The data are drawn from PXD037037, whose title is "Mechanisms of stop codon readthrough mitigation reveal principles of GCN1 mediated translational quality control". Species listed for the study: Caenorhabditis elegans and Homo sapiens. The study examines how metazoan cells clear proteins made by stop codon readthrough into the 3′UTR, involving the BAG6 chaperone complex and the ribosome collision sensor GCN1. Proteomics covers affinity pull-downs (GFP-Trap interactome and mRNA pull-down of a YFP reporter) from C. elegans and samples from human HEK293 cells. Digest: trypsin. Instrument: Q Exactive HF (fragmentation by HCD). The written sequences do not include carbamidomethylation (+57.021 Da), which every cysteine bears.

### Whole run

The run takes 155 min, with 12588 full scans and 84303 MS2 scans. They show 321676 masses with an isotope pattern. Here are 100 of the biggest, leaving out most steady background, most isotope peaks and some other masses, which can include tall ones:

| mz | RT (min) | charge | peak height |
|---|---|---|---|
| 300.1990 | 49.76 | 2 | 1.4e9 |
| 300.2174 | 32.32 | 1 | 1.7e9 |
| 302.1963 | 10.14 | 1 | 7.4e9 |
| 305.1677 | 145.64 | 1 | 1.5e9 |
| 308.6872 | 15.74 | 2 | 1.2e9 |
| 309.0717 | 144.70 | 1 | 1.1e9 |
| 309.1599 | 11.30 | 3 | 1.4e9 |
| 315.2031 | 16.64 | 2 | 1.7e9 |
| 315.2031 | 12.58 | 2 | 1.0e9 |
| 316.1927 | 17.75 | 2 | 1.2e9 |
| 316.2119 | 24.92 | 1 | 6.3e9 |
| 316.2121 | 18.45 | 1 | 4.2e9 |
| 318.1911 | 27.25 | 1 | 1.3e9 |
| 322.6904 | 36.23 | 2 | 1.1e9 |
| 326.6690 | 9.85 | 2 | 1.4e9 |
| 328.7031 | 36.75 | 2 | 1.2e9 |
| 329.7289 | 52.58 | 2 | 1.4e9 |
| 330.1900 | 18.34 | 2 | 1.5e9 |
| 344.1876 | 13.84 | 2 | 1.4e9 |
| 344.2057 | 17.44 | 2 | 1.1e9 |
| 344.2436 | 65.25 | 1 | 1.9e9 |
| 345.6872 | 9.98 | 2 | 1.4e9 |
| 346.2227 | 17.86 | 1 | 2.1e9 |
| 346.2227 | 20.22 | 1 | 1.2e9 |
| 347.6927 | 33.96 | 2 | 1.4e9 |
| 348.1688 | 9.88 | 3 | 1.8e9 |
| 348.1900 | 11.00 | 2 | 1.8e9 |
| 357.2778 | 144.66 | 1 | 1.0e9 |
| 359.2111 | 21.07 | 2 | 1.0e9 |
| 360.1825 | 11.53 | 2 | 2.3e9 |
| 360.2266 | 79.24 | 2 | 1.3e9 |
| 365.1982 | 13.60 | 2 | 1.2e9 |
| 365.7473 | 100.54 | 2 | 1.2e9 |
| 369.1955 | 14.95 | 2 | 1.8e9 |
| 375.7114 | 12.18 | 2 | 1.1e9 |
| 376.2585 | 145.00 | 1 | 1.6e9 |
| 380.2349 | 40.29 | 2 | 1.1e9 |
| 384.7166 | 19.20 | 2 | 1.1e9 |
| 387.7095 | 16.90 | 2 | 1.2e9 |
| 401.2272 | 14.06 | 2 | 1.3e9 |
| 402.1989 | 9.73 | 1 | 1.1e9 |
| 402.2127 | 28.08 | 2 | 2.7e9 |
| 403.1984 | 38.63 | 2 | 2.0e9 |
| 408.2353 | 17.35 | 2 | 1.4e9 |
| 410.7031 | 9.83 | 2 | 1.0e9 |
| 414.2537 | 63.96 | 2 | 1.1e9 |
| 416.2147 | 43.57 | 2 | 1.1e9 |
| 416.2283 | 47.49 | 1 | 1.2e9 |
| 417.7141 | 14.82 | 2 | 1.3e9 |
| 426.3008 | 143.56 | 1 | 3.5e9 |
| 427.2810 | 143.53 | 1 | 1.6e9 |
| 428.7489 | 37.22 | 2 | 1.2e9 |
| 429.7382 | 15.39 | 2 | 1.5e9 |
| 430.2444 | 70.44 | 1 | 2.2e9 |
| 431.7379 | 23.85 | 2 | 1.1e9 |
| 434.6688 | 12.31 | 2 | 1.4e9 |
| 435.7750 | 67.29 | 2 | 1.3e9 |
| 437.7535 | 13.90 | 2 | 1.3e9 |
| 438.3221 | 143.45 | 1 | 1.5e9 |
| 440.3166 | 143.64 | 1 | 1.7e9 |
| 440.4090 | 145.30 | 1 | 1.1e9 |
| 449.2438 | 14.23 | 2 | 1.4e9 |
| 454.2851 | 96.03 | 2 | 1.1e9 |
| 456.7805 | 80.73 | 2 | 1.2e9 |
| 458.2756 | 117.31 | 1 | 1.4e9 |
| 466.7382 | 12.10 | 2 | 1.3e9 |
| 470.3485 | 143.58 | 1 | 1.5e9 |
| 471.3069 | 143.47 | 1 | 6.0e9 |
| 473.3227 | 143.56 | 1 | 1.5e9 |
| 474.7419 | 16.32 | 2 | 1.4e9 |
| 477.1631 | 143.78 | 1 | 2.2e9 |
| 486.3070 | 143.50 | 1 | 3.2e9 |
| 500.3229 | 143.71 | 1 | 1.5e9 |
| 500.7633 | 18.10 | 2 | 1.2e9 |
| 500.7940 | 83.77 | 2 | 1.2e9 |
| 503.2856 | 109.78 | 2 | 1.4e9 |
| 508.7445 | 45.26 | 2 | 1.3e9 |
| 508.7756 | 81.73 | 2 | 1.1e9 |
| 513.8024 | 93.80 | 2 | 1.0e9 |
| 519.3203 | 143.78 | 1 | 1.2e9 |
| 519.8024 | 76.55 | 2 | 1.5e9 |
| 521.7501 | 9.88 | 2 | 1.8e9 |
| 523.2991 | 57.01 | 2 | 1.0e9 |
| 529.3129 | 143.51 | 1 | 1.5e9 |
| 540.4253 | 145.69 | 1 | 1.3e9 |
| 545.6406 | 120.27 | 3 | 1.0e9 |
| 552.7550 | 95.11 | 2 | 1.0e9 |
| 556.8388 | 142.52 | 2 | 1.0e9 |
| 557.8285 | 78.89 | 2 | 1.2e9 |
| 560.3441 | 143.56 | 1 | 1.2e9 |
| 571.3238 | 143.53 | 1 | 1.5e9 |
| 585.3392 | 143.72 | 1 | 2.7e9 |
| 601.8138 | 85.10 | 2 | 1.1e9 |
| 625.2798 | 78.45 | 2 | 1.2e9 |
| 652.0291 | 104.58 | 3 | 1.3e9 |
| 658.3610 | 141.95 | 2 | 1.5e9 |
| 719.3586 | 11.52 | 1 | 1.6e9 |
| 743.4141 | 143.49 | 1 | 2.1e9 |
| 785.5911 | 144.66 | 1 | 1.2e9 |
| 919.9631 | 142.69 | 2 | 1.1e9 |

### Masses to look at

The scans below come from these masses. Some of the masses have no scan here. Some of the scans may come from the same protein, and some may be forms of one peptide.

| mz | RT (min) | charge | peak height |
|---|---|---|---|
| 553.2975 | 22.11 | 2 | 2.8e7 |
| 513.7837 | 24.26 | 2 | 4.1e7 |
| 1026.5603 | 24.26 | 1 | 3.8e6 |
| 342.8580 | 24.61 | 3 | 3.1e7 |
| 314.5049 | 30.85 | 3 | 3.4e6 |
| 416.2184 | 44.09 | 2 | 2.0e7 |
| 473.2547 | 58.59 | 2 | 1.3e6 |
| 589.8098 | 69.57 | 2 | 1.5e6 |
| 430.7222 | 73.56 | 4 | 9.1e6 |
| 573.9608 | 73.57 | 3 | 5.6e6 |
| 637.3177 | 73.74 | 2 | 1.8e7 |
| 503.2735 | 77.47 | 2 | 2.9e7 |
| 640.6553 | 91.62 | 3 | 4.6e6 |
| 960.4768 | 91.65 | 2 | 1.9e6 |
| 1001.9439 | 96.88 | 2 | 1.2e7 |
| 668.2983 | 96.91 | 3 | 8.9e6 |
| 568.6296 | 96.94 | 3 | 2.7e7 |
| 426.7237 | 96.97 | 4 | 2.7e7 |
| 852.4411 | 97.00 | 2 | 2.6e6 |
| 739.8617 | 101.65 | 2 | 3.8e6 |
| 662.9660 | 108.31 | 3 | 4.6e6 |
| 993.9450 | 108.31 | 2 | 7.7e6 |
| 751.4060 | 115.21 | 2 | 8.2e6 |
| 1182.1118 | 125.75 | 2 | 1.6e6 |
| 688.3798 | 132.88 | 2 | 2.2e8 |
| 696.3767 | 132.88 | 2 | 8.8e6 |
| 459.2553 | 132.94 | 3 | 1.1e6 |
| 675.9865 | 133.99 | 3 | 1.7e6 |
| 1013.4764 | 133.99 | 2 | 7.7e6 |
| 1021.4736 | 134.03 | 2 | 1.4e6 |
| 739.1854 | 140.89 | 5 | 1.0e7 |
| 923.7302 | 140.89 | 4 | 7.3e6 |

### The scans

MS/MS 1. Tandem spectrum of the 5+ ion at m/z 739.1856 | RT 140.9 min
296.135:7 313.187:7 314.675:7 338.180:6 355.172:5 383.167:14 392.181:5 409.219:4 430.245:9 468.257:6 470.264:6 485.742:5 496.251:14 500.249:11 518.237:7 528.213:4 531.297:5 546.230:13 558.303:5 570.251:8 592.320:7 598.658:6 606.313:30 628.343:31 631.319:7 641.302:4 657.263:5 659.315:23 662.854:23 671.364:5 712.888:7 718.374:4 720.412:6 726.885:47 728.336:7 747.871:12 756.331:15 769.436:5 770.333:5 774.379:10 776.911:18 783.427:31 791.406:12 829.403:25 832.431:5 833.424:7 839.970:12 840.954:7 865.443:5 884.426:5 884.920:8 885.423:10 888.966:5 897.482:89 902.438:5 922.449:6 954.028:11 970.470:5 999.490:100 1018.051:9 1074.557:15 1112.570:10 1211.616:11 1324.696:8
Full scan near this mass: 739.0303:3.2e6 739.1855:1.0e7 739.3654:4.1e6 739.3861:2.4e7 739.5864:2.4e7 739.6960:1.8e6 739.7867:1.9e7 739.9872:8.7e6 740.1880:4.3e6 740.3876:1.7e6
Shortlist:
- LQAVDDRYIHLQLIDIQYSASHIPQSEQWPK: near certain
Fragment assignments:
296.135 7 int(ASH)
313.187 7 b3
314.675 7 none
338.180 6 int(SHI)
355.172 5 none
383.167 14 int(SASH)
392.181 5 none
409.219 4 int(ASHI)
430.245 9 y3
468.257 6 none
470.264 6 int(QLID)
485.742 5 none
496.251 14 none
500.249 11 y8^2+
518.237 7 none
528.213 4 none
531.297 5 none
546.230 13 none
558.303 5 y4
570.251 8 int(PQSEQ)
592.320 7 none
598.658 6 b15^3+
606.313 30 b10^2+
628.343 31 none
631.319 7 none
641.302 4 none
657.263 5 none
659.315 23 none
662.854 23 b11^2+
671.364 5 none
712.888 7 none
718.374 4 b12-NH3^2+
720.412 6 none
726.885 47 b12^2+
728.336 7 none
747.871 12 y13^2+
756.331 15 int(PQSEQW)
769.436 5 none
770.333 5 none
774.379 10 y6
776.911 18 none
783.427 31 b13^2+
791.406 12 none
829.403 25 y14^2+
832.431 5 none
833.424 7 none
839.970 12 b14^2+
840.954 7 none
865.443 5 none
884.426 5 y7-H2O
884.920 8 y15-NH3^2+
885.423 10 y15-NH3^2+ 13C
888.966 5 b15-NH3^2+
897.482 89 b15^2+
902.438 5 y7
922.449 6 none
954.028 11 b16^2+
970.470 5 none
999.490 100 y8
1018.051 9 b17^2+
1074.557 15 b9
1112.570 10 y9
1211.616 11 b10
1324.696 8 b11
Likely co-fragmented peptide: DLYANTVLSGGTTMYPGIADR, 3+, precursor 739.03. Ions: 392.181 b3; 628.343 y6; 791.406 y7; 922.449 y8

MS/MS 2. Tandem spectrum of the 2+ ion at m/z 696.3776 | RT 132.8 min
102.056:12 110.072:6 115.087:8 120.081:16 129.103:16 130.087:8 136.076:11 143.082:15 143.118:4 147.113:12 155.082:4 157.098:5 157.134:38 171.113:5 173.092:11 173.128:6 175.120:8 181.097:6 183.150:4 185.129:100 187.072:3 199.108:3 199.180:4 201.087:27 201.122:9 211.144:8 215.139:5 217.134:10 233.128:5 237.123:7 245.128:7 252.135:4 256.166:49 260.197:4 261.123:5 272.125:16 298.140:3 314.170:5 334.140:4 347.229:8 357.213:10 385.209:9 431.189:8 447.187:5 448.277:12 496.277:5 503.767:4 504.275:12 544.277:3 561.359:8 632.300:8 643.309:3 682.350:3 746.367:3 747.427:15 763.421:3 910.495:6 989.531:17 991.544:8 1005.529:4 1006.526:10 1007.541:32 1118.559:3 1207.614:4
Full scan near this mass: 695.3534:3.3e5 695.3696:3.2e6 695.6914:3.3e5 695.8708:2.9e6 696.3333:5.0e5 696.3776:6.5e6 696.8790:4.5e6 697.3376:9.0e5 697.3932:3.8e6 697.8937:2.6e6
Shortlist:
- LAAEP[Oxidation]FGELTSLK: toss-up
Fragment assignments:
102.056 12 Imm-E
110.072 6 none
115.087 8 int(AA-CO)
120.081 16 Imm-F
129.103 16 y1-H2O
130.087 8 y1-NH3
136.076 11 none
143.082 15 int(AA)
143.118 4 none
147.113 12 y1
155.082 4 none
157.098 5 none
157.134 38 a2
171.113 5 none
173.092 11 int(AE-CO)
173.128 6 int(SL-CO)
175.120 8 none
181.097 6 none
183.150 4 none
185.129 100 b2
187.072 3 int(GE)
199.108 3 none
199.180 4 none
201.087 27 int(AE)
201.122 9 int(SL)
211.144 8 none
215.139 5 int(LT)
217.134 10 none
233.128 5 int(P[Oxidation]F-CO)
237.123 7 none
245.128 7 none
252.135 4 none
256.166 49 b3
260.197 4 y2
261.123 5 int(P[Oxidation]F)
272.125 16 int(AAE)
298.140 3 none
314.170 5 none
334.140 4 int(FGE)
347.229 8 y3
357.213 10 a4
385.209 9 b4
431.189 8 none
447.187 5 int(EP[Oxidation]FG)
448.277 12 y4
496.277 5 none
503.767 4 none
504.275 12 y9^2+
544.277 3 none
561.359 8 y5
632.300 8 none
643.309 3 none
682.350 3 none
746.367 3 none
747.427 15 y7
763.421 3 none
910.495 6 none
989.531 17 y9-H2O
991.544 8 none
1005.529 4 none
1006.526 10 none
1007.541 32 y9
1118.559 3 none
1207.614 4 y11

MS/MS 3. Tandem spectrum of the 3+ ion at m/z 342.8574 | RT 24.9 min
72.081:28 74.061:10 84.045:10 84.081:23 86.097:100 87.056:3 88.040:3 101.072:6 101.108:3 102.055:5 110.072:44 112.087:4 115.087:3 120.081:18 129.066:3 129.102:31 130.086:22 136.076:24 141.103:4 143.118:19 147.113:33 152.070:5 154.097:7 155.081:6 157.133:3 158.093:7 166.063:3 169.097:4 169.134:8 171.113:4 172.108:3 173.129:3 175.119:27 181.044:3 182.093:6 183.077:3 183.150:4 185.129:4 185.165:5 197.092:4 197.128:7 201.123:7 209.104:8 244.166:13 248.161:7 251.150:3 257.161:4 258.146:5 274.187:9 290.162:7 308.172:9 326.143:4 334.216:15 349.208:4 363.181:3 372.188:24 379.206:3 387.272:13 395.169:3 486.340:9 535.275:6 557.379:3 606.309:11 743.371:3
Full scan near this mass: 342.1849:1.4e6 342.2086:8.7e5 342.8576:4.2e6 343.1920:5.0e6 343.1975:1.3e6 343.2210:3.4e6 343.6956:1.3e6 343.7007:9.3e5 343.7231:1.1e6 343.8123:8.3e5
Shortlist:
- LGIHAGETTK: near certain
Fragment assignments:
72.081 28 none
74.061 10 y1^2+
84.045 10 Imm-E-H2O
84.081 23 Imm-K-NH3
86.097 100 Imm-L/I
87.056 3 none
88.040 3 none
101.072 6 int(AG-CO)
101.108 3 Imm-K
102.055 5 Imm-E
110.072 44 Imm-H
112.087 4 none
115.087 3 none
120.081 18 none
129.066 3 int(AG)
129.102 31 y1-H2O
130.086 22 y1-NH3
136.076 24 none
141.103 4 none
143.118 19 a2
147.113 33 y1
152.070 5 none
154.097 7 none
155.081 6 none
157.133 3 none
158.093 7 none
166.063 3 none
169.097 4 none
169.134 8 none
171.113 4 b2
172.108 3 none
173.129 3 none
175.119 27 none
181.044 3 none
182.093 6 none
183.077 3 none
183.150 4 none
185.129 4 none
185.165 5 none
197.092 4 none
197.128 7 none
201.123 7 none
209.104 8 int(HA)
244.166 13 none
248.161 7 y2
251.150 3 int(IH)
257.161 4 none
258.146 5 none
274.187 9 none
290.162 7 none
308.172 9 int(GIH)
326.143 4 none
334.216 15 none
349.208 4 y3
363.181 3 y7-H2O^2+
372.188 24 y7^2+
379.206 3 int(GIHA)
387.272 13 none
395.169 3 int(HAGE)
486.340 9 none
535.275 6 y5
557.379 3 none
606.309 11 y6
743.371 3 y7

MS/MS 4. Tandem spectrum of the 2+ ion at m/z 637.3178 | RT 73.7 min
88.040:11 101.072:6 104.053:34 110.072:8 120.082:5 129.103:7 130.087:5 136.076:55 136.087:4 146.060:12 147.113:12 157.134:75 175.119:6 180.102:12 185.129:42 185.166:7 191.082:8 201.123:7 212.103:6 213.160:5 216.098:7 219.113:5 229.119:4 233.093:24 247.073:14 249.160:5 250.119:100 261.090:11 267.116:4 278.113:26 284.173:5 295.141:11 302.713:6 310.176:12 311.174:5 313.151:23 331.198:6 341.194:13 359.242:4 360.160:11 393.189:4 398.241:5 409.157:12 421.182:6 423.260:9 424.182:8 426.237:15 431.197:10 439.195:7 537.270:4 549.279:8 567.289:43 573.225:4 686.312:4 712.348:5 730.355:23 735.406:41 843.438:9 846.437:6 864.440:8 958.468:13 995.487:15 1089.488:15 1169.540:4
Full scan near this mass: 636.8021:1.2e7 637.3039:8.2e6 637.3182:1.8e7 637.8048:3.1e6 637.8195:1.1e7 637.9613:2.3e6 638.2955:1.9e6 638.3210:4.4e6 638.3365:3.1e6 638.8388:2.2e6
Shortlist:
- AIMDIYPEGHK: near certain
Fragment assignments:
88.040 11 Imm-D
101.072 6 none
104.053 34 Imm-M
110.072 8 Imm-H
120.082 5 none
129.103 7 y1-H2O
130.087 5 y1-NH3
136.076 55 Imm-Y
136.087 4 none
146.060 12 none
147.113 12 y1
157.134 75 a2
175.119 6 none
180.102 12 none
185.129 42 b2
185.166 7 none
191.082 8 none
201.123 7 int(DI-CO)
212.103 6 none
213.160 5 none
216.098 7 none
219.113 5 none
229.119 4 int(DI)
233.093 24 none
247.073 14 int(MD)
249.160 5 none
250.119 100 none
261.090 11 none
267.116 4 none
278.113 26 none
284.173 5 y2
295.141 11 none
302.713 6 none
310.176 12 none
311.174 5 none
313.151 23 none
331.198 6 none
341.194 13 y3
359.242 4 none
360.160 11 int(IMD)
393.189 4 none
398.241 5 none
409.157 12 none
421.182 6 int(PEGH)
423.260 9 none
424.182 8 none
426.237 15 none
431.197 10 b4
439.195 7 none
537.270 4 none
549.279 8 y5-H2O
567.289 43 y5
573.225 4 none
686.312 4 none
712.348 5 y6-H2O
730.355 23 y6
735.406 41 none
843.438 9 y7
846.437 6 none
864.440 8 none
958.468 13 y8
995.487 15 none
1089.488 15 none
1169.540 4 none
Likely co-fragmented peptide: NYMEPSQIYK, 2+, precursor 636.80. Ions: 278.113 b2; 310.176 y2; 409.157 b3; 423.260 y3; 735.406 y6; 995.487 y8

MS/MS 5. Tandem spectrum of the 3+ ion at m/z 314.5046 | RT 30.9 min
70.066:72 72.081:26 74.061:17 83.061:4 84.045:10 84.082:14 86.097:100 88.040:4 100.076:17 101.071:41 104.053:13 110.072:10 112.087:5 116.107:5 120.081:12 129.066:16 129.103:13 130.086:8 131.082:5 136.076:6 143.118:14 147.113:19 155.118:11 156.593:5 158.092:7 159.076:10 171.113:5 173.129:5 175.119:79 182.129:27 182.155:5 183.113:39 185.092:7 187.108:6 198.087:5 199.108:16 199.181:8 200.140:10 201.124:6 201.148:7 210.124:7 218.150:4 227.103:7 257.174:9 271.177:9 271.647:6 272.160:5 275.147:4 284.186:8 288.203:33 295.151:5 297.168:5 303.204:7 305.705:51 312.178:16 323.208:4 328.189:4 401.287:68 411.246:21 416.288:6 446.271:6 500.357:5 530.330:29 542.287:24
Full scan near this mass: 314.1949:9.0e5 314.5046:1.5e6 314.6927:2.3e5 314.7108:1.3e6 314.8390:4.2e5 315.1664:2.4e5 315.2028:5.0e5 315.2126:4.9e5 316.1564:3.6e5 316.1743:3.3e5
Shortlist:
- GATGLMVHR: near certain
Fragment assignments:
70.066 72 none
72.081 26 Imm-V
74.061 17 Imm-T
83.061 4 none
84.045 10 none
84.082 14 none
86.097 100 Imm-L/I
88.040 4 none
100.076 17 none
101.071 41 a2
104.053 13 Imm-M
110.072 10 Imm-H
112.087 5 Imm-R-NH3
116.107 5 none
120.081 12 none
129.066 16 b2
129.103 13 none
130.086 8 none
131.082 5 none
136.076 6 none
143.118 14 none
147.113 19 none
155.118 11 none
156.593 5 y2^2+
158.092 7 y1-NH3
159.076 10 none
171.113 5 none
173.129 5 none
175.119 79 y1
182.129 27 none
182.155 5 none
183.113 39 none
185.092 7 none
187.108 6 none
198.087 5 none
199.108 16 none
199.181 8 none
200.140 10 none
201.124 6 none
201.148 7 none
210.124 7 none
218.150 4 none
227.103 7 none
257.174 9 none
271.177 9 none
271.647 6 y4^2+
272.160 5 int(TGL)
275.147 4 none
284.186 8 none
288.203 33 none
295.151 5 y2-NH3
297.168 5 none
303.204 7 none
305.705 51 none
312.178 16 y2
323.208 4 none
328.189 4 y5^2+
401.287 68 none
411.246 21 y3
416.288 6 none
446.271 6 none
500.357 5 none
530.330 29 none
542.287 24 y4

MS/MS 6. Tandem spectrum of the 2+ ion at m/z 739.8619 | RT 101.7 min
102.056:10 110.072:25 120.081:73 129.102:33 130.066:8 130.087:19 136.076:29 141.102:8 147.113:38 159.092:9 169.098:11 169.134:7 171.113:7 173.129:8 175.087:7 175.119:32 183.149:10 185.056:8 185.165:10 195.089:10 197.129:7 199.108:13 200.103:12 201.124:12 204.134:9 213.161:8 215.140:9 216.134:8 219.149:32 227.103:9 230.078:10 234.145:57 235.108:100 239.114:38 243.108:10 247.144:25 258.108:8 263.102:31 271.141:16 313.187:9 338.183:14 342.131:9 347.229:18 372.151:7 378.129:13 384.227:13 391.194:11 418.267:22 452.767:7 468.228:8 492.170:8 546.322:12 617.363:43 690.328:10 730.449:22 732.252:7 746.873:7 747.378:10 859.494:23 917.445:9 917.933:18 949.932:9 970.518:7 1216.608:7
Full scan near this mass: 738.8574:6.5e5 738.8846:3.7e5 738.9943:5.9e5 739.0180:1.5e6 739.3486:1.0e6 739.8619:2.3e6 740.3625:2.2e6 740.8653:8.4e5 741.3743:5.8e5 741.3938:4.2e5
Shortlist:
- DFDNQEIAQAISK: near certain
Fragment assignments:
102.056 10 Imm-E
110.072 25 none
120.081 73 Imm-F
129.102 33 y1-H2O
130.066 8 none
130.087 19 y1-NH3
136.076 29 none
141.102 8 none
147.113 38 y1
159.092 9 none
169.098 11 none
169.134 7 none
171.113 7 none
173.129 8 int(IS-CO)
175.087 7 none
175.119 32 none
183.149 10 none
185.056 8 none
185.165 10 none
195.089 10 none
197.129 7 none
199.108 13 none
200.103 12 int(AQ)
201.124 12 int(IS)
204.134 9 none
213.161 8 none
215.140 9 none
216.134 8 y2-H2O
219.149 32 none
227.103 9 none
230.078 10 int(DN)
234.145 57 y2
235.108 100 a2
239.114 38 none
243.108 10 int(NQ)
247.144 25 none
258.108 8 int(QE)
263.102 31 b2
271.141 16 int(AQA)
313.187 9 int(IAQ)
338.183 14 none
342.131 9 none
347.229 18 y3
372.151 7 int(NQE)
378.129 13 b3
384.227 13 int(IAQA)
391.194 11 none
418.267 22 y4
452.767 7 none
468.228 8 none
492.170 8 b4
546.322 12 y5
617.363 43 y6
690.328 10 none
730.449 22 y7
732.252 7 b6-NH3
746.873 7 none
747.378 10 none
859.494 23 y8
917.445 9 none
917.933 18 none
949.932 9 none
970.518 7 y9-NH3
1216.608 7 y11

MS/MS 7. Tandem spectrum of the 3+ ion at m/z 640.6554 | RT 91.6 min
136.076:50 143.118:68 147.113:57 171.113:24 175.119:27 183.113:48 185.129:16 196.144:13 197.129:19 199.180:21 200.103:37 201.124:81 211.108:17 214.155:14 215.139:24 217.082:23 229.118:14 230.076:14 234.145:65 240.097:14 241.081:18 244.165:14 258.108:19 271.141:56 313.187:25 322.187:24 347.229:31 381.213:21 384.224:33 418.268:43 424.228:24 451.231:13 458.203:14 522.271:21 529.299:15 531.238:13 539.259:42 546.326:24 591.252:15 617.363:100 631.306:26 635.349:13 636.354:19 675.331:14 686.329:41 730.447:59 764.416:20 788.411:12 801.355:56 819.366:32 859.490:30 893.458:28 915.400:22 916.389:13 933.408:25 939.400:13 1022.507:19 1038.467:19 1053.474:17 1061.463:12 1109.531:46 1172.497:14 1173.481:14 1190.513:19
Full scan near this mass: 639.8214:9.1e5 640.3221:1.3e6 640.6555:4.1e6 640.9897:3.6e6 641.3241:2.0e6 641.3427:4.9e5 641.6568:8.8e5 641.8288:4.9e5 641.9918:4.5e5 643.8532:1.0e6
Relative to scan 6, this peptide measures about 441.24 Da heavier. Shared peaks include scan 6's y1, y2, y3, y4, y5, y6, y7 and y8. Moved by the same mass: scan 6's b3 to 819.366 (b7 here), b4 to 933.408 (b8 here).
Shortlist:
- EVGRDFDNQEIAQAISK: near certain
Fragment assignments:
136.076 50 none
143.118 68 none
147.113 57 y1
171.113 24 none
175.119 27 none
183.113 48 none
185.129 16 int(IA)
196.144 13 none
197.129 19 none
199.180 21 none
200.103 37 int(AQ)
201.124 81 a2
211.108 17 b2-H2O
214.155 14 none
215.139 24 none
217.082 23 none
229.118 14 b2
230.076 14 int(DN)
234.145 65 y2
240.097 14 int(QE-H2O)
241.081 18 none
244.165 14 none
258.108 19 int(QE)
271.141 56 int(AQA)
313.187 25 int(IAQ)
322.187 24 none
347.229 31 y3
381.213 21 none
384.224 33 int(IAQA)
418.268 43 y4
424.228 24 b4-H2O
451.231 13 none
458.203 14 b8-H2O^2+
522.271 21 none
529.299 15 y5-NH3
531.238 13 b9^2+
539.259 42 b5-H2O
546.326 24 y5
591.252 15 none
617.363 100 y6
631.306 26 none
635.349 13 none
636.354 19 none
675.331 14 none
686.329 41 b6-H2O
730.447 59 y7
764.416 20 none
788.411 12 none
801.355 56 b7-H2O
819.366 32 b7
859.490 30 y8
893.458 28 none
915.400 22 b8-H2O
916.389 13 b8-NH3
933.408 25 b8
939.400 13 none
1022.507 19 none
1038.467 19 none
1053.474 17 none
1061.463 12 b9
1109.531 46 none
1172.497 14 b10-H2O
1173.481 14 b10-NH3
1190.513 19 b10

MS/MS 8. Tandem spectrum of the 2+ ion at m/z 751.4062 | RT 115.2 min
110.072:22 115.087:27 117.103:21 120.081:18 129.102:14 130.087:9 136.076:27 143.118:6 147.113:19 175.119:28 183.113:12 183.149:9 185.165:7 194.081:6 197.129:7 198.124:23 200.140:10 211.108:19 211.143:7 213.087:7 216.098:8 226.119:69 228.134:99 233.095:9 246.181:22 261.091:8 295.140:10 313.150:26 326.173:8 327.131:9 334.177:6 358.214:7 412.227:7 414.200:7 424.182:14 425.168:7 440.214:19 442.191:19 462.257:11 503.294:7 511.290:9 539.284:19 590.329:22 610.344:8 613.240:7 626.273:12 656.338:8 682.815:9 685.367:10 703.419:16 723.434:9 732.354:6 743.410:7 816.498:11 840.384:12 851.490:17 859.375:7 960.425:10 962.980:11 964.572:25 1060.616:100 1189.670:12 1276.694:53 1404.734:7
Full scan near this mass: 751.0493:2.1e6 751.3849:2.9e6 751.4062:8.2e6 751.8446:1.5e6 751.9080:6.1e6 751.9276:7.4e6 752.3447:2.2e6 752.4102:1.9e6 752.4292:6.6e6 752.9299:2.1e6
Shortlist: not identified

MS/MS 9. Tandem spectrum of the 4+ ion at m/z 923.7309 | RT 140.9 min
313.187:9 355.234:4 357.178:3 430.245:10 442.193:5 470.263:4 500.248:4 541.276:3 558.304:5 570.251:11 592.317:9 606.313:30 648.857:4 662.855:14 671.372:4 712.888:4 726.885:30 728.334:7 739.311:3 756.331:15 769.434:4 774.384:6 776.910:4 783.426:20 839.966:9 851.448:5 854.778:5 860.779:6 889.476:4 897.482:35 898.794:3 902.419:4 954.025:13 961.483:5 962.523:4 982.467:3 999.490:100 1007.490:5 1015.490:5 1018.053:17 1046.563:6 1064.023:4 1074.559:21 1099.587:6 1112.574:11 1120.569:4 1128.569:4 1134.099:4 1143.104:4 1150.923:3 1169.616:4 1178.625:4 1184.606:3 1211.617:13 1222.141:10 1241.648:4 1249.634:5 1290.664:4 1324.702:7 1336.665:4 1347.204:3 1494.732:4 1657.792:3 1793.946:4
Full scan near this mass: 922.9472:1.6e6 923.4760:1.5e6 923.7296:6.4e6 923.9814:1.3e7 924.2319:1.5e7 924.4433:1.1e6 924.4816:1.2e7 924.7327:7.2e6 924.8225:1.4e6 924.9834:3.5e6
The same neutral mass as scan 1, in a different charge state and at about the same time. Recurring here: that scan's b16^2+, b17^2+, y3, y4, y6, y8, y8^2+ and y9.
Shortlist:
- LQAVDDRYIHLQLIDIQYSASHIPQSEQWPK: near certain
Fragment assignments:
313.187 9 b3
355.234 4 int(LQL)
357.178 3 int(DIQ)
430.245 10 y3
442.193 5 int(PQSE)
470.263 4 int(QLID)
500.248 4 y8^2+
541.276 3 y4-NH3
558.304 5 y4
570.251 11 int(PQSEQ)
592.317 9 none
606.313 30 b10^2+
648.857 4 none
662.855 14 b11^2+
671.372 4 none
712.888 4 none
726.885 30 b12^2+
728.334 7 none
739.311 3 none
756.331 15 int(PQSEQW)
769.434 4 none
774.384 6 y6
776.910 4 none
783.426 20 b13^2+
839.966 9 b14^2+
851.448 5 none
854.778 5 none
860.779 6 b22^3+
889.476 4 none
897.482 35 b15^2+
898.794 3 none
902.419 4 none
954.025 13 b16^2+
961.483 5 b8
962.523 4 none
982.467 3 y8-NH3
999.490 100 y8
1007.490 5 y17^2+
1015.490 5 none
1018.053 17 b17^2+
1046.563 6 a9
1064.023 4 y18^2+
1074.559 21 b9
1099.587 6 b18^2+
1112.574 11 y9
1120.569 4 y19^2+
1128.569 4 none
1134.099 4 b19-H2O^2+
1143.104 4 b19^2+
1150.923 3 y29^3+
1169.616 4 b20-H2O^2+
1178.625 4 b20^2+
1184.606 3 y20^2+
1211.617 13 b10
1222.141 10 b21^2+
1241.648 4 none
1249.634 5 y10
1290.664 4 b22^2+
1324.702 7 b11
1336.665 4 y11
1347.204 3 b23^2+
1494.732 4 y13
1657.792 3 y14
1793.946 4 b15

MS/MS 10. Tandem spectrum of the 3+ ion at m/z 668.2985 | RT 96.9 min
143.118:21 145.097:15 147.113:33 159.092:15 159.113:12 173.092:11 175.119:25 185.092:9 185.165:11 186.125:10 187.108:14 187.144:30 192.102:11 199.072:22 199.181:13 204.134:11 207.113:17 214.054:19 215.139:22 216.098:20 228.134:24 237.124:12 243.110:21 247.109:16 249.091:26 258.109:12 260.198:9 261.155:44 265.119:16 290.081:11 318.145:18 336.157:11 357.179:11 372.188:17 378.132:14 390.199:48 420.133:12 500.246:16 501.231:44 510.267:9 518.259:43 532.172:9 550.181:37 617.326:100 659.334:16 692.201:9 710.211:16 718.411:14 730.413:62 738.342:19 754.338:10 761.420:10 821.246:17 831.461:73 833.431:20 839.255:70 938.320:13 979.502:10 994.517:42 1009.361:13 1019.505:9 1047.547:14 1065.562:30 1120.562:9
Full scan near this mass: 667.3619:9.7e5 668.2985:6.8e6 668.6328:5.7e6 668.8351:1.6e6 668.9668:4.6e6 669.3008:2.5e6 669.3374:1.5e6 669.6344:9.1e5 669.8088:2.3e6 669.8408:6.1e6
Shortlist:
- TM[Oxidation]EGDCEVAYTIVQEGGK: near certain
Fragment assignments:
143.118 21 none
145.097 15 none
147.113 33 y1
159.092 15 none
159.113 12 none
173.092 11 none
175.119 25 none
185.092 9 b2-CH4SO
185.165 11 none
186.125 10 y2-H2O
187.108 14 y2-NH3
187.144 30 int(TI-CO)
192.102 11 none
199.072 22 none
199.181 13 none
204.134 11 y2
207.113 17 none
214.054 19 none
215.139 22 int(TI)
216.098 20 none
228.134 24 int(VQ)
237.124 12 int(YT-CO)
243.110 21 none
247.109 16 int(YT-H2O)
249.091 26 b2
258.109 12 int(QE)
260.198 9 none
261.155 44 y3
265.119 16 int(YT)
290.081 11 int(CE)
318.145 18 int(AYT-H2O)
336.157 11 int(AYT)
357.179 11 int(VQE)
372.188 17 y4-H2O
378.132 14 b3
390.199 48 y4
420.133 12 none
500.246 16 y5-H2O
501.231 44 y5-NH3
510.267 9 none
518.259 43 y5
532.172 9 b5-H2O
550.181 37 b5
617.326 100 y6
659.334 16 none
692.201 9 b6-H2O
710.211 16 b6
718.411 14 none
730.413 62 y7
738.342 19 none
754.338 10 none
761.420 10 none
821.246 17 b7-H2O
831.461 73 y8
833.431 20 none
839.255 70 b7
938.320 13 b8
979.502 10 none
994.517 42 y9
1009.361 13 b9
1019.505 9 none
1047.547 14 y10-H2O
1065.562 30 y10
1120.562 9 none

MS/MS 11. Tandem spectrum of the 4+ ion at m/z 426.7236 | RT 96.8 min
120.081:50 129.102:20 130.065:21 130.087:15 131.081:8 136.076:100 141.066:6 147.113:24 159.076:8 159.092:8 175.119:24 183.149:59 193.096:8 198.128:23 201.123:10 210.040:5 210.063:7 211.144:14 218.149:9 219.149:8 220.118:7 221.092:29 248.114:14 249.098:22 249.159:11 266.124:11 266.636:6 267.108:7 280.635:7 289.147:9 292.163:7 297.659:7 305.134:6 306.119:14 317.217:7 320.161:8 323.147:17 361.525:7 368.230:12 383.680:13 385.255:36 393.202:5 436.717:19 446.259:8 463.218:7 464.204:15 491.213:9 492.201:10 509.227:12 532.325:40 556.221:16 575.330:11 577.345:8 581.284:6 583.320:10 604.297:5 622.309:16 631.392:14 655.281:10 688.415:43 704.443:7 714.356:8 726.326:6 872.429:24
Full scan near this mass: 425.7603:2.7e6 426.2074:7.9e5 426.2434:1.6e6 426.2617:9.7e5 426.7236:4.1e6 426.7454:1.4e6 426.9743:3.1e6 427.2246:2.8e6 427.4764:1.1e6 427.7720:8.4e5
Shortlist:
- QHGWLPISAMHEVAK: near certain
Fragment assignments:
120.081 50 none
129.102 20 y1-H2O
130.065 21 none
130.087 15 y1-NH3
131.081 8 none
136.076 100 none
141.066 6 none
147.113 24 y1
159.076 8 none
159.092 8 Imm-W
175.119 24 none
183.149 59 none
193.096 8 none
198.128 23 none
201.123 10 y2-NH3
210.040 5 none
210.063 7 none
211.144 14 none
218.149 9 y2
219.149 8 none
220.118 7 none
221.092 29 none
248.114 14 b2-H2O
249.098 22 b2-NH3
249.159 11 none
266.124 11 b2
266.636 6 none
267.108 7 none
280.635 7 none
289.147 9 none
292.163 7 y5^2+
297.659 7 none
305.134 6 b3-H2O
306.119 14 b3-NH3
317.217 7 y3
320.161 8 none
323.147 17 b3
361.525 7 y10^3+
368.230 12 none
383.680 13 none
385.255 36 none
393.202 5 y7^2+
436.717 19 y8^2+
446.259 8 y4
463.218 7 b12^3+
464.204 15 none
491.213 9 b4-H2O
492.201 10 b4-NH3
509.227 12 b4
532.325 40 none
556.221 16 none
575.330 11 none
577.345 8 none
581.284 6 none
583.320 10 y5
604.297 5 b5-H2O
622.309 16 b5
631.392 14 none
655.281 10 none
688.415 43 none
704.443 7 none
714.356 8 y6
726.326 6 none
872.429 24 y8

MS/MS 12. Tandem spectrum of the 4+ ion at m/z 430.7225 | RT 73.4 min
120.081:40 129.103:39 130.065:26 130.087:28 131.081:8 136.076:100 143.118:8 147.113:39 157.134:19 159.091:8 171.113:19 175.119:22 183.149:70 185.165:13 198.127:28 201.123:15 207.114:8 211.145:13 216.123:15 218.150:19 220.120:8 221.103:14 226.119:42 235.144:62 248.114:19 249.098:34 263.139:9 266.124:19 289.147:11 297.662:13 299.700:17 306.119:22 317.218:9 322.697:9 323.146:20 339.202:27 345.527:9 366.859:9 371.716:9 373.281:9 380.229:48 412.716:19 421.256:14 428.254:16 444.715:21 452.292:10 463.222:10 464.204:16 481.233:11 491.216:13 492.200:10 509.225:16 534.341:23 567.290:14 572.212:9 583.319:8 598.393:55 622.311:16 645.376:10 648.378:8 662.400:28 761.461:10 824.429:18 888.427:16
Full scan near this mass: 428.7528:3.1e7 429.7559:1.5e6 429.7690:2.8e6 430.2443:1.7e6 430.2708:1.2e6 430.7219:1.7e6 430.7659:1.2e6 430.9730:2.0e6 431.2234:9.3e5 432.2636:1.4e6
Against scan 11, the neutral mass is about 16.00 Da heavier. Recurring here: that scan's b2, b3, b4, b5, y1, y2, y3 and y5. Shifted by that mass, divided by the ion's charge: scan 11's y8 to 888.427, y8^2+ to 444.715, y10^3+ to 366.859.
Shortlist:
- QHGWLPISAM[Oxidation]HEVAK: near certain
Fragment assignments:
120.081 40 none
129.103 39 y1-H2O
130.065 26 none
130.087 28 y1-NH3
131.081 8 none
136.076 100 none
143.118 8 none
147.113 39 y1
157.134 19 none
159.091 8 Imm-W
171.113 19 none
175.119 22 none
183.149 70 none
185.165 13 none
198.127 28 none
201.123 15 y2-NH3
207.114 8 none
211.145 13 none
216.123 15 none
218.150 19 y2
220.120 8 none
221.103 14 none
226.119 42 none
235.144 62 none
248.114 19 b2-H2O
249.098 34 b2-NH3
263.139 9 none
266.124 19 b2
289.147 11 none
297.662 13 none
299.700 17 none
306.119 22 b3-NH3
317.218 9 y3
322.697 9 none
323.146 20 b3
339.202 27 none
345.527 9 none
366.859 9 y10^3+
371.716 9 none
373.281 9 none
380.229 48 none
412.716 19 y8-CH4SO^2+
421.256 14 none
428.254 16 y4-H2O
444.715 21 y8^2+
452.292 10 none
463.222 10 none
464.204 16 none
481.233 11 a4
491.216 13 b4-H2O
492.200 10 b4-NH3
509.225 16 b4
534.341 23 none
567.290 14 none
572.212 9 none
583.319 8 y5
598.393 55 none
622.311 16 b5
645.376 10 none
648.378 8 none
662.400 28 none
761.461 10 none
824.429 18 y8-CH4SO
888.427 16 y8

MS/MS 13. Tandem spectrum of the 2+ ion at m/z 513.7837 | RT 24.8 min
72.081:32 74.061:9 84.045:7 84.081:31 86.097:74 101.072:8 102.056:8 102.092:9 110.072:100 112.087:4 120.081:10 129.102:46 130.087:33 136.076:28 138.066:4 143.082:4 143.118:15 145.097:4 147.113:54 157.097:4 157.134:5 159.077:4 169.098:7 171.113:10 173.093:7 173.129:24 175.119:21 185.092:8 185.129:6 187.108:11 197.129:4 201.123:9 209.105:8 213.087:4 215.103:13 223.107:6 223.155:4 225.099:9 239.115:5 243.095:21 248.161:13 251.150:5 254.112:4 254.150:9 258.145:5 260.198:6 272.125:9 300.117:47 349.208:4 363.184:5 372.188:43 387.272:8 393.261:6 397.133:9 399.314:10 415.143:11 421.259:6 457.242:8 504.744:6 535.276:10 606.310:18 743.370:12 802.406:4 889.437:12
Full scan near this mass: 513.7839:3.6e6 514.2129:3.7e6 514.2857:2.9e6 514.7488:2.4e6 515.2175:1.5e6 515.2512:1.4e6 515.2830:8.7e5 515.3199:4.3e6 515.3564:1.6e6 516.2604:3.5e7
Same neutral mass as scan 3, in a different charge state and at about the same time. Recurring here: that scan's b2, y1, y2, y3, y5, y6, y7 and y7^2+.
Shortlist:
- LGIHAGETTK: near certain
Fragment assignments:
72.081 32 none
74.061 9 Imm-T
84.045 7 Imm-E-H2O
84.081 31 Imm-K-NH3
86.097 74 Imm-L/I
101.072 8 none
102.056 8 Imm-E
102.092 9 none
110.072 100 Imm-H
112.087 4 none
120.081 10 none
129.102 46 y1-H2O
130.087 33 y1-NH3
136.076 28 none
138.066 4 none
143.082 4 none
143.118 15 a2
145.097 4 none
147.113 54 y1
157.097 4 none
157.134 5 none
159.077 4 none
169.098 7 none
171.113 10 b2
173.093 7 none
173.129 24 none
175.119 21 none
185.092 8 none
185.129 6 none
187.108 11 none
197.129 4 none
201.123 9 none
209.105 8 int(HA)
213.087 4 none
215.103 13 none
223.107 6 none
223.155 4 int(IH-CO)
225.099 9 none
239.115 5 none
243.095 21 none
248.161 13 y2
251.150 5 int(IH)
254.112 4 none
254.150 9 none
258.145 5 none
260.198 6 none
272.125 9 none
300.117 47 none
349.208 4 y3
363.184 5 y7-H2O^2+
372.188 43 y7^2+
387.272 8 none
393.261 6 a4
397.133 9 none
399.314 10 none
415.143 11 none
421.259 6 b4
457.242 8 y9^2+
504.744 6 none
535.276 10 y5
606.310 18 y6
743.370 12 y7
802.406 4 none
889.437 12 none

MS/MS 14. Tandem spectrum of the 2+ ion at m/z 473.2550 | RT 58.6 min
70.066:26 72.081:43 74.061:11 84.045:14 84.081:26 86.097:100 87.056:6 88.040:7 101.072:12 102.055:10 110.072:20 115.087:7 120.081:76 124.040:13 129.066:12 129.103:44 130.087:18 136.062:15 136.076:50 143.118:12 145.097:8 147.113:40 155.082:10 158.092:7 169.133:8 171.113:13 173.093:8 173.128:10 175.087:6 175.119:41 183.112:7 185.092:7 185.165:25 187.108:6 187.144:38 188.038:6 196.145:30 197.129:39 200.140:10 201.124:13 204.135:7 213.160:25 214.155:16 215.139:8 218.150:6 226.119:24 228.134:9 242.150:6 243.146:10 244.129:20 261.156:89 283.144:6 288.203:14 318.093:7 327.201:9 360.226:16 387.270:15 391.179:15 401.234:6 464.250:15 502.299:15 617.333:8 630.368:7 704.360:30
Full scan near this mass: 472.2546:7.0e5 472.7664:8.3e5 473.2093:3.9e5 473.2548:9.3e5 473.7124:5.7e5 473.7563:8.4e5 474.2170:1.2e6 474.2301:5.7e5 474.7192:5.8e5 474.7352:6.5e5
Shortlist:
- QISDDVLR: very likely
Fragment assignments:
70.066 26 none
72.081 43 Imm-V
74.061 11 none
84.045 14 Imm-Q-NH3
84.081 26 none
86.097 100 Imm-L/I
87.056 6 none
88.040 7 Imm-D
101.072 12 a1
102.055 10 none
110.072 20 none
115.087 7 none
120.081 76 none
124.040 13 none
129.066 12 none
129.103 44 none
130.087 18 none
136.062 15 none
136.076 50 none
143.118 12 none
145.097 8 none
147.113 40 none
155.082 10 none
158.092 7 y1-NH3
169.133 8 none
171.113 13 none
173.093 8 none
173.128 10 none
175.087 6 none
175.119 41 y1
183.112 7 none
185.092 7 none
185.165 25 none
187.108 6 none
187.144 38 none
188.038 6 none
196.145 30 none
197.129 39 none
200.140 10 none
201.124 13 none
204.135 7 none
213.160 25 none
214.155 16 a2
215.139 8 none
218.150 6 none
226.119 24 none
228.134 9 none
242.150 6 b2
243.146 10 none
244.129 20 none
261.156 89 none
283.144 6 none
288.203 14 y2
318.093 7 int(SDD)
327.201 9 none
360.226 16 none
387.270 15 y3
391.179 15 none
401.234 6 none
464.250 15 prec-H2O^2+
502.299 15 y4
617.333 8 y5
630.368 7 none
704.360 30 y6

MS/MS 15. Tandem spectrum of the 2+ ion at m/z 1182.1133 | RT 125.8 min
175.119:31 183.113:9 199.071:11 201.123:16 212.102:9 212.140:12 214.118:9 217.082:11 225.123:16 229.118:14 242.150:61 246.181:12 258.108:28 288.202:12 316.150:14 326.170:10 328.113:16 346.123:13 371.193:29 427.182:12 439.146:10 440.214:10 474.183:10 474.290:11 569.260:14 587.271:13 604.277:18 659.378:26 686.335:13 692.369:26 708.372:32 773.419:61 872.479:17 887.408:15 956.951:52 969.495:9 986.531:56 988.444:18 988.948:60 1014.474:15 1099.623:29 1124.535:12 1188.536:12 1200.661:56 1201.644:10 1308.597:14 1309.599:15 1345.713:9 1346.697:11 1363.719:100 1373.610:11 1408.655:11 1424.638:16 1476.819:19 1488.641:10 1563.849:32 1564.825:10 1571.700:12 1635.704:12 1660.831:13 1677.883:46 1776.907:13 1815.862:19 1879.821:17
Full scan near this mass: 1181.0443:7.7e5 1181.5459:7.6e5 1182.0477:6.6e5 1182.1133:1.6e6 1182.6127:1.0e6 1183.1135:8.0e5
Shortlist:
- LQESEVNSIYTLNVNGQEVVK: near certain
Fragment assignments:
175.119 31 none
183.113 9 int(SI-H2O)
199.071 11 int(ES-H2O)
201.123 16 int(SI)
212.102 9 none
212.140 12 none
214.118 9 int(VN)
217.082 11 int(ES)
225.123 16 b2-NH3
229.118 14 int(EV)
242.150 61 b2
246.181 12 y2
258.108 28 int(QE)
288.202 12 none
316.150 14 int(SEV)
326.170 10 none
328.113 16 int(ESE-H2O)
346.123 13 int(ESE)
371.193 29 b3
427.182 12 none
439.146 10 none
440.214 10 b4-H2O
474.183 10 int(QESE)
474.290 11 y4
569.260 14 b5-H2O
587.271 13 b5
604.277 18 none
659.378 26 y6
686.335 13 b6
692.369 26 none
708.372 32 none
773.419 61 y7
872.479 17 y8
887.408 15 b8
956.951 52 none
969.495 9 y9-NH3
986.531 56 y9
988.444 18 none
988.948 60 none
1014.474 15 none
1099.623 29 y10
1124.535 12 none
1188.536 12 none
1200.661 56 y11
1201.644 10 none
1308.597 14 none
1309.599 15 none
1345.713 9 y12-H2O
1346.697 11 y12-NH3
1363.719 100 y12
1373.610 11 none
1408.655 11 none
1424.638 16 none
1476.819 19 y13
1488.641 10 none
1563.849 32 y14
1564.825 10 none
1571.700 12 none
1635.704 12 none
1660.831 13 y15-NH3
1677.883 46 y15
1776.907 13 none
1815.862 19 none
1879.821 17 none

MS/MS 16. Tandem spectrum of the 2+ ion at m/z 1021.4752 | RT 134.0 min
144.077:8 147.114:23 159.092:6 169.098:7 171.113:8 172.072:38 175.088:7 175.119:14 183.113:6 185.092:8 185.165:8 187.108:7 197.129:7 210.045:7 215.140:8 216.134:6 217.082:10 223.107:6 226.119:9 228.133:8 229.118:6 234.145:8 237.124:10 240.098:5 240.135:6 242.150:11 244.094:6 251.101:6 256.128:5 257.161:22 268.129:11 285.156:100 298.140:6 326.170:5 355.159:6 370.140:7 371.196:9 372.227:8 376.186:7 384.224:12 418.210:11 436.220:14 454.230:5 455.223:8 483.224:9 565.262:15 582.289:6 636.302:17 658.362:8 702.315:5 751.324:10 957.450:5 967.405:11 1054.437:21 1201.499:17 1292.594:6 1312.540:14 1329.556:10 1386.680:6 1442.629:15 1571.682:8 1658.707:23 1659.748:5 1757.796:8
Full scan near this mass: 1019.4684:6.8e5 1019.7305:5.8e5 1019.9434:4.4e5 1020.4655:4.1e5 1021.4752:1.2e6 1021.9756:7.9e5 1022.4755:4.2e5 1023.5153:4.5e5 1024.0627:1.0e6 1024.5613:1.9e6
Shortlist:
- NGLVSEIQFSSEDAEW[Oxidation]SK: very likely
Fragment assignments:
144.077 8 a2
147.114 23 y1
159.092 6 Imm-W
169.098 7 int(VS-H2O)
171.113 8 int(GL)
172.072 38 b2
175.088 7 none
175.119 14 none
183.113 6 none
185.092 8 none
185.165 8 none
187.108 7 int(VS)
197.129 7 none
210.045 7 none
215.140 8 none
216.134 6 y2-H2O
217.082 10 int(SE)
223.107 6 none
226.119 9 none
228.133 8 none
229.118 6 none
234.145 8 y2
237.124 10 none
240.098 5 none
240.135 6 none
242.150 11 int(IQ)
244.094 6 none
251.101 6 none
256.128 5 none
257.161 22 a3
268.129 11 b3-NH3
285.156 100 b3
298.140 6 none
326.170 5 none
355.159 6 none
370.140 7 none
371.196 9 int(EIQ)
372.227 8 none
376.186 7 none
384.224 12 b4
418.210 11 y3-H2O
436.220 14 y3
454.230 5 b5-NH3
455.223 8 none
483.224 9 none
565.262 15 y4
582.289 6 b6-H2O
636.302 17 y5
658.362 8 none
702.315 5 none
751.324 10 y6
957.450 5 none
967.405 11 y8
1054.437 21 y9
1201.499 17 y10
1292.594 6 none
1312.540 14 y11-NH3
1329.556 10 y11
1386.680 6 none
1442.629 15 y12
1571.682 8 y13
1658.707 23 y14
1659.748 5 none
1757.796 8 y15

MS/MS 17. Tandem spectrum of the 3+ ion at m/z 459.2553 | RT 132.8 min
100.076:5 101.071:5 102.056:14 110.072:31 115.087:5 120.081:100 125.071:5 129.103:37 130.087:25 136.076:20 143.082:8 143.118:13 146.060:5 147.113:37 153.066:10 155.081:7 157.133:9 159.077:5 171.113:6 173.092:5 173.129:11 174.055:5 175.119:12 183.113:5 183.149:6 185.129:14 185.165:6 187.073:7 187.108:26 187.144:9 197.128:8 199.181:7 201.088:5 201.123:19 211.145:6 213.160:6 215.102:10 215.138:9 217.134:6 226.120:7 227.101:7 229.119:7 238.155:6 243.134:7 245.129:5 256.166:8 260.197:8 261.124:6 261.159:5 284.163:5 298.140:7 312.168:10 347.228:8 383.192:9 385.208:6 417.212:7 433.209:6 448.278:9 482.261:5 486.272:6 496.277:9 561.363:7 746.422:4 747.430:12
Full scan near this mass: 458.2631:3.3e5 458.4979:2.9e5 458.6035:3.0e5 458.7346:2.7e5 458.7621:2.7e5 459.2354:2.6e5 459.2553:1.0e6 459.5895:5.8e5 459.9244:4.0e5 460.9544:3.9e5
Shortlist:
- LAAEPFGELTSLK: near certain
Fragment assignments:
100.076 5 none
101.071 5 none
102.056 14 Imm-E
110.072 31 none
115.087 5 none
120.081 100 Imm-F
125.071 5 none
129.103 37 y1-H2O
130.087 25 y1-NH3
136.076 20 none
143.082 8 none
143.118 13 none
146.060 5 none
147.113 37 y1
153.066 10 none
155.081 7 none
157.133 9 a2
159.077 5 none
171.113 6 none
173.092 5 none
173.129 11 none
174.055 5 none
175.119 12 none
183.113 5 none
183.149 6 none
185.129 14 b2
185.165 6 none
187.073 7 none
187.108 26 none
187.144 9 none
197.128 8 none
199.181 7 none
201.088 5 none
201.123 19 none
211.145 6 none
213.160 6 none
215.102 10 none
215.138 9 none
217.134 6 none
226.120 7 none
227.101 7 none
229.119 7 none
238.155 6 b3-H2O
243.134 7 none
245.129 5 none
256.166 8 b3
260.197 8 y2
261.124 6 none
261.159 5 none
284.163 5 none
298.140 7 int(AEP)
312.168 10 none
347.228 8 y3
383.192 9 none
385.208 6 b4
417.212 7 none
433.209 6 none
448.278 9 y4
482.261 5 b5
486.272 6 none
496.277 9 y9^2+
561.363 7 y5
746.422 4 none
747.430 12 y7

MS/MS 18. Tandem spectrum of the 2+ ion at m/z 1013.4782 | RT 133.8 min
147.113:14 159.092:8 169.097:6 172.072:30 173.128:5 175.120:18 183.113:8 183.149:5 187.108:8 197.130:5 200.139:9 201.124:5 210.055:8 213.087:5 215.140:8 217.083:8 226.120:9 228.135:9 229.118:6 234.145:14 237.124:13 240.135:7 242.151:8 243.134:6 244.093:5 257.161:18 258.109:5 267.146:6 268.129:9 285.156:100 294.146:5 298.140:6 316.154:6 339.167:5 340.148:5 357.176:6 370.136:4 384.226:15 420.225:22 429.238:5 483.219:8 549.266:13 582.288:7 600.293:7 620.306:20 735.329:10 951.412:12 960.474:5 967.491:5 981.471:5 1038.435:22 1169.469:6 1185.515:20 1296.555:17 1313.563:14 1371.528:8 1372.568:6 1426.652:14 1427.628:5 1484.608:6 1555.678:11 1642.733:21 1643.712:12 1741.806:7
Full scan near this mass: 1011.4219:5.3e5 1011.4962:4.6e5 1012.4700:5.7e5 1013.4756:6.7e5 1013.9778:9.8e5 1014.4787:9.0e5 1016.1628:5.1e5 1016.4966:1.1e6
Against scan 16, the neutral mass is about 15.99 Da lighter. Recurring here: scan 16's b2, b3, b4, y1 and y2. Shifted by that mass: scan 16's y3 to 420.225, y4 to 549.266, y5 to 620.306, y6 to 735.329, y8 to 951.412.
Shortlist:
- NGLVSEIQFSSEDAEWSK: near certain
Fragment assignments:
147.113 14 y1
159.092 8 Imm-W
169.097 6 int(VS-H2O)
172.072 30 b2
173.128 5 none
175.120 18 none
183.113 8 none
183.149 5 none
187.108 8 int(VS)
197.130 5 none
200.139 9 none
201.124 5 none
210.055 8 none
213.087 5 none
215.140 8 int(EI-CO)
217.083 8 int(SE)
226.120 9 none
228.135 9 none
229.118 6 none
234.145 14 y2
237.124 13 none
240.135 7 none
242.151 8 int(IQ)
243.134 6 int(EI)
244.093 5 none
257.161 18 a3
258.109 5 none
267.146 6 b3-H2O
268.129 9 b3-NH3
285.156 100 b3
294.146 5 none
298.140 6 int(VSE-H2O)
316.154 6 int(VSE)
339.167 5 none
340.148 5 none
357.176 6 none
370.136 4 none
384.226 15 b4
420.225 22 y3
429.238 5 int(LVSE)
483.219 8 none
549.266 13 y4
582.288 7 b6-H2O
600.293 7 b6
620.306 20 y5
735.329 10 y6
951.412 12 y8
960.474 5 none
967.491 5 none
981.471 5 none
1038.435 22 y9
1169.469 6 none
1185.515 20 y10
1296.555 17 y11-NH3
1313.563 14 y11
1371.528 8 none
1372.568 6 none
1426.652 14 y12
1427.628 5 none
1484.608 6 none
1555.678 11 y13
1642.733 21 y14
1643.712 12 none
1741.806 7 y15

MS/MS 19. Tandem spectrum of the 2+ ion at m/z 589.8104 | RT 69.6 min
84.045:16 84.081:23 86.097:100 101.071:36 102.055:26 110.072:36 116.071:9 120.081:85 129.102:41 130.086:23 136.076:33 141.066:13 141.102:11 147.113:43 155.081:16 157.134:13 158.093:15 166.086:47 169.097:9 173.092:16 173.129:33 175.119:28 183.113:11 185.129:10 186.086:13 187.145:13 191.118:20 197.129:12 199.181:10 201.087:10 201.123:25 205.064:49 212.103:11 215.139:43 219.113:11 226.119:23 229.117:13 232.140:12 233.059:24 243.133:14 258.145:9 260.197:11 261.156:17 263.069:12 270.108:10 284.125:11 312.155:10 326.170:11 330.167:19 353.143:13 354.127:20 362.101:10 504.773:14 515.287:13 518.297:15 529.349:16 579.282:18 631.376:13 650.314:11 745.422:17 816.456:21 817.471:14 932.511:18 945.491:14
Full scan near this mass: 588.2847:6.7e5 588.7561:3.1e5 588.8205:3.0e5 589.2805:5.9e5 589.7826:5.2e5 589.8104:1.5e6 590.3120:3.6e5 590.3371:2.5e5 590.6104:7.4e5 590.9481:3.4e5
Shortlist:
- VM[Oxidation]DSVLSGINK: near certain
Fragment assignments:
84.045 16 none
84.081 23 Imm-K-NH3
86.097 100 Imm-L/I
101.071 36 none
102.055 26 none
110.072 36 none
116.071 9 none
120.081 85 none
129.102 41 y1-H2O
130.086 23 y1-NH3
136.076 33 none
141.066 13 none
141.102 11 none
147.113 43 y1
155.081 16 none
157.134 13 none
158.093 15 none
166.086 47 none
169.097 9 none
173.092 16 none
173.129 33 none
175.119 28 none
183.113 11 b2-CH4SO
185.129 10 none
186.086 13 none
187.145 13 none
191.118 20 none
197.129 12 none
199.181 10 none
201.087 10 none
201.123 25 none
205.064 49 none
212.103 11 none
215.139 43 none
219.113 11 a2
226.119 23 none
229.117 13 none
232.140 12 none
233.059 24 none
243.133 14 none
258.145 9 none
260.197 11 none
261.156 17 y2
263.069 12 none
270.108 10 none
284.125 11 none
312.155 10 none
326.170 11 none
330.167 19 none
353.143 13 none
354.127 20 none
362.101 10 none
504.773 14 none
515.287 13 none
518.297 15 y5
529.349 16 none
579.282 18 none
631.376 13 y6
650.314 11 none
745.422 17 none
816.456 21 none
817.471 14 y8
932.511 18 y9
945.491 14 none

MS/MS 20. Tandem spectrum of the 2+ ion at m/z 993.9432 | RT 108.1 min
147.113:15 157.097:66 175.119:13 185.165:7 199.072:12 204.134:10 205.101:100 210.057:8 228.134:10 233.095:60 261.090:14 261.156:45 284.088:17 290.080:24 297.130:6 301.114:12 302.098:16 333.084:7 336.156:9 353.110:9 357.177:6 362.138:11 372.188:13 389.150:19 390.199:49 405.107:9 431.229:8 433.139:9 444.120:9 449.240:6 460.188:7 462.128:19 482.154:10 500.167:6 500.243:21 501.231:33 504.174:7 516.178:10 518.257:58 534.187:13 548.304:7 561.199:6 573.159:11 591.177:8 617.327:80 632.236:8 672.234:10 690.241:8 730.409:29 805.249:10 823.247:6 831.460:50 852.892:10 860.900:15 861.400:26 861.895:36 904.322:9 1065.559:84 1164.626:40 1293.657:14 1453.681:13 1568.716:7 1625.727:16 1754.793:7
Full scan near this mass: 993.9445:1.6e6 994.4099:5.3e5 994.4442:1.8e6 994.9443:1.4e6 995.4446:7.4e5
Against scan 10, the neutral mass is about 16.00 Da lighter. Shared peaks include scan 10's y2, y3, y4, y5, y6, y7, y8 and y10. Moved by the same mass: that scan's b2 to 233.095, b3 to 362.138, b5 to 534.187.
Shortlist:
- TMEGDCEVAYTIVQEGGK: near certain
Fragment assignments:
147.113 15 y1
157.097 66 none
175.119 13 none
185.165 7 none
199.072 12 none
204.134 10 y2
205.101 100 a2
210.057 8 none
228.134 10 int(VQ)
233.095 60 b2
261.090 14 int(ME)
261.156 45 y3
284.088 17 int(EGD-H2O)
290.080 24 int(CE)
297.130 6 none
301.114 12 none
302.098 16 int(EGD)
333.084 7 int(GDC)
336.156 9 int(AYT)
353.110 9 none
357.177 6 int(VQE)
362.138 11 b3
372.188 13 y4-H2O
389.150 19 int(CEV)
390.199 49 y4
405.107 9 int(DCE)
431.229 8 none
433.139 9 int(MEGD)
444.120 9 none
449.240 6 int(AYTI)
460.188 7 int(CEVA)
462.128 19 int(EGDC)
482.154 10 none
500.167 6 none
500.243 21 y5-H2O
501.231 33 y5-NH3
504.174 7 int(DCEV)
516.178 10 b5-H2O
518.257 58 y5
534.187 13 b5
548.304 7 none
561.199 6 none
573.159 11 none
591.177 8 none
617.327 80 y6
632.236 8 none
672.234 10 none
690.241 8 none
730.409 29 y7
805.249 10 b7-H2O
823.247 6 none
831.460 50 y8
852.892 10 none
860.900 15 none
861.400 26 none
861.895 36 none
904.322 9 b8-H2O
1065.559 84 y10
1164.626 40 y11
1293.657 14 y12
1453.681 13 none
1568.716 7 y14
1625.727 16 none
1754.793 7 y16

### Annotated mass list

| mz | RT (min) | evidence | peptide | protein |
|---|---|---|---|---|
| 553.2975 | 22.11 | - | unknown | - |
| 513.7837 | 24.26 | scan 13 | LGIHAGETTK | nduv-2 |
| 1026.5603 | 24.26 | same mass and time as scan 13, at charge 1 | LGIHAGETTK | nduv-2 |
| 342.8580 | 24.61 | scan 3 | LGIHAGETTK | nduv-2 |
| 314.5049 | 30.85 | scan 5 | GATGLMVHR | nduv-2 |
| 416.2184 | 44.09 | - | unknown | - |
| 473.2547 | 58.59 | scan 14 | QISDDVLR | gex-3 |
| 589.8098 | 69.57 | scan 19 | VM[Oxidation]DSVLSGINK | ppfr-1 |
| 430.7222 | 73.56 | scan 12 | QHGWLPISAM[Oxidation]HEVAK | nduv-2 |
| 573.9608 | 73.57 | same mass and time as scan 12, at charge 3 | QHGWLPISAM[Oxidation]HEVAK | nduv-2 |
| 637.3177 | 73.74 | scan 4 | AIMDIYPEGHK | nduv-2 |
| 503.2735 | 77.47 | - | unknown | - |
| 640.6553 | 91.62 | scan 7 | EVGRDFDNQEIAQAISK | F09E5.3 |
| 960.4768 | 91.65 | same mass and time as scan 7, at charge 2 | EVGRDFDNQEIAQAISK | F09E5.3 |
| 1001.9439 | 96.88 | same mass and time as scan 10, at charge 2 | TM[Oxidation]EGDCEVAYTIVQEGGK | vit-4 |
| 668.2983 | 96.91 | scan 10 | TM[Oxidation]EGDCEVAYTIVQEGGK | vit-4 |
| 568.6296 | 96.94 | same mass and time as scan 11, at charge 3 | QHGWLPISAMHEVAK | nduv-2 |
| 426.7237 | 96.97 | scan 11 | QHGWLPISAMHEVAK | nduv-2 |
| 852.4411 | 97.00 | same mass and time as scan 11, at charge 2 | QHGWLPISAMHEVAK | nduv-2 |
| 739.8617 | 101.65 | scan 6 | DFDNQEIAQAISK | F09E5.3 |
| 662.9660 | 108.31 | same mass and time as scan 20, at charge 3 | TMEGDCEVAYTIVQEGGK | vit-4 |
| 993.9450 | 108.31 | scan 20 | TMEGDCEVAYTIVQEGGK | vit-4 |
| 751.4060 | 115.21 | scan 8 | unknown | - |
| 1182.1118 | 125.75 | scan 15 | LQESEVNSIYTLNVNGQEVVK | vit-4 |
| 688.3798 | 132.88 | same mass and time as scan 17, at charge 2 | LAAEPFGELTSLK | nduv-2 |
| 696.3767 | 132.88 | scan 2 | LAAEP[Oxidation]FGELTSLK (uncertain) | nduv-2, if the peptide is right |
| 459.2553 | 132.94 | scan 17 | LAAEPFGELTSLK | nduv-2 |
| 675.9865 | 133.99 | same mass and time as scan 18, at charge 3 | NGLVSEIQFSSEDAEWSK | vit-4 (or a close relative) |
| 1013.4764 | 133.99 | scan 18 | NGLVSEIQFSSEDAEWSK | vit-4 (or a close relative) |
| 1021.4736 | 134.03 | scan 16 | NGLVSEIQFSSEDAEW[Oxidation]SK | vit-4 (or a close relative) |
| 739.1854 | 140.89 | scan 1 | LQAVDDRYIHLQLIDIQYSASHIPQSEQWPK | vit-4 (or a close relative) |
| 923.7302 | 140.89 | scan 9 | LQAVDDRYIHLQLIDIQYSASHIPQSEQWPK | vit-4 (or a close relative) |

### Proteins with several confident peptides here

- Scans 1, 9, 10, 15, 16, 18 and 20: 4 peptides of Vitellogenin-4 (vit-4, P18947). These scans cover residues 60-90, 117-134, 177-194 and 247-267 of its 1603 residues. 2 of the peptides could also come from a close relative.
- Scans 3, 4, 5, 11, 12, 13 and 17: 5 peptides of Probable NADH dehydrogenase [ubiquinone] flavoprotein 2, mitochondrial (nduv-2, Q20719). These scans cover residues 23-31, 54-64, 78-92, 145-154 and 212-224 of its 239 residues. Scan 2 may belong here too.
- Scans 6 and 7: 2 peptides of Putative deoxyribose-phosphate aldolase (F09E5.3, Q19264). These scans cover residues 28-44 of its 303 residues.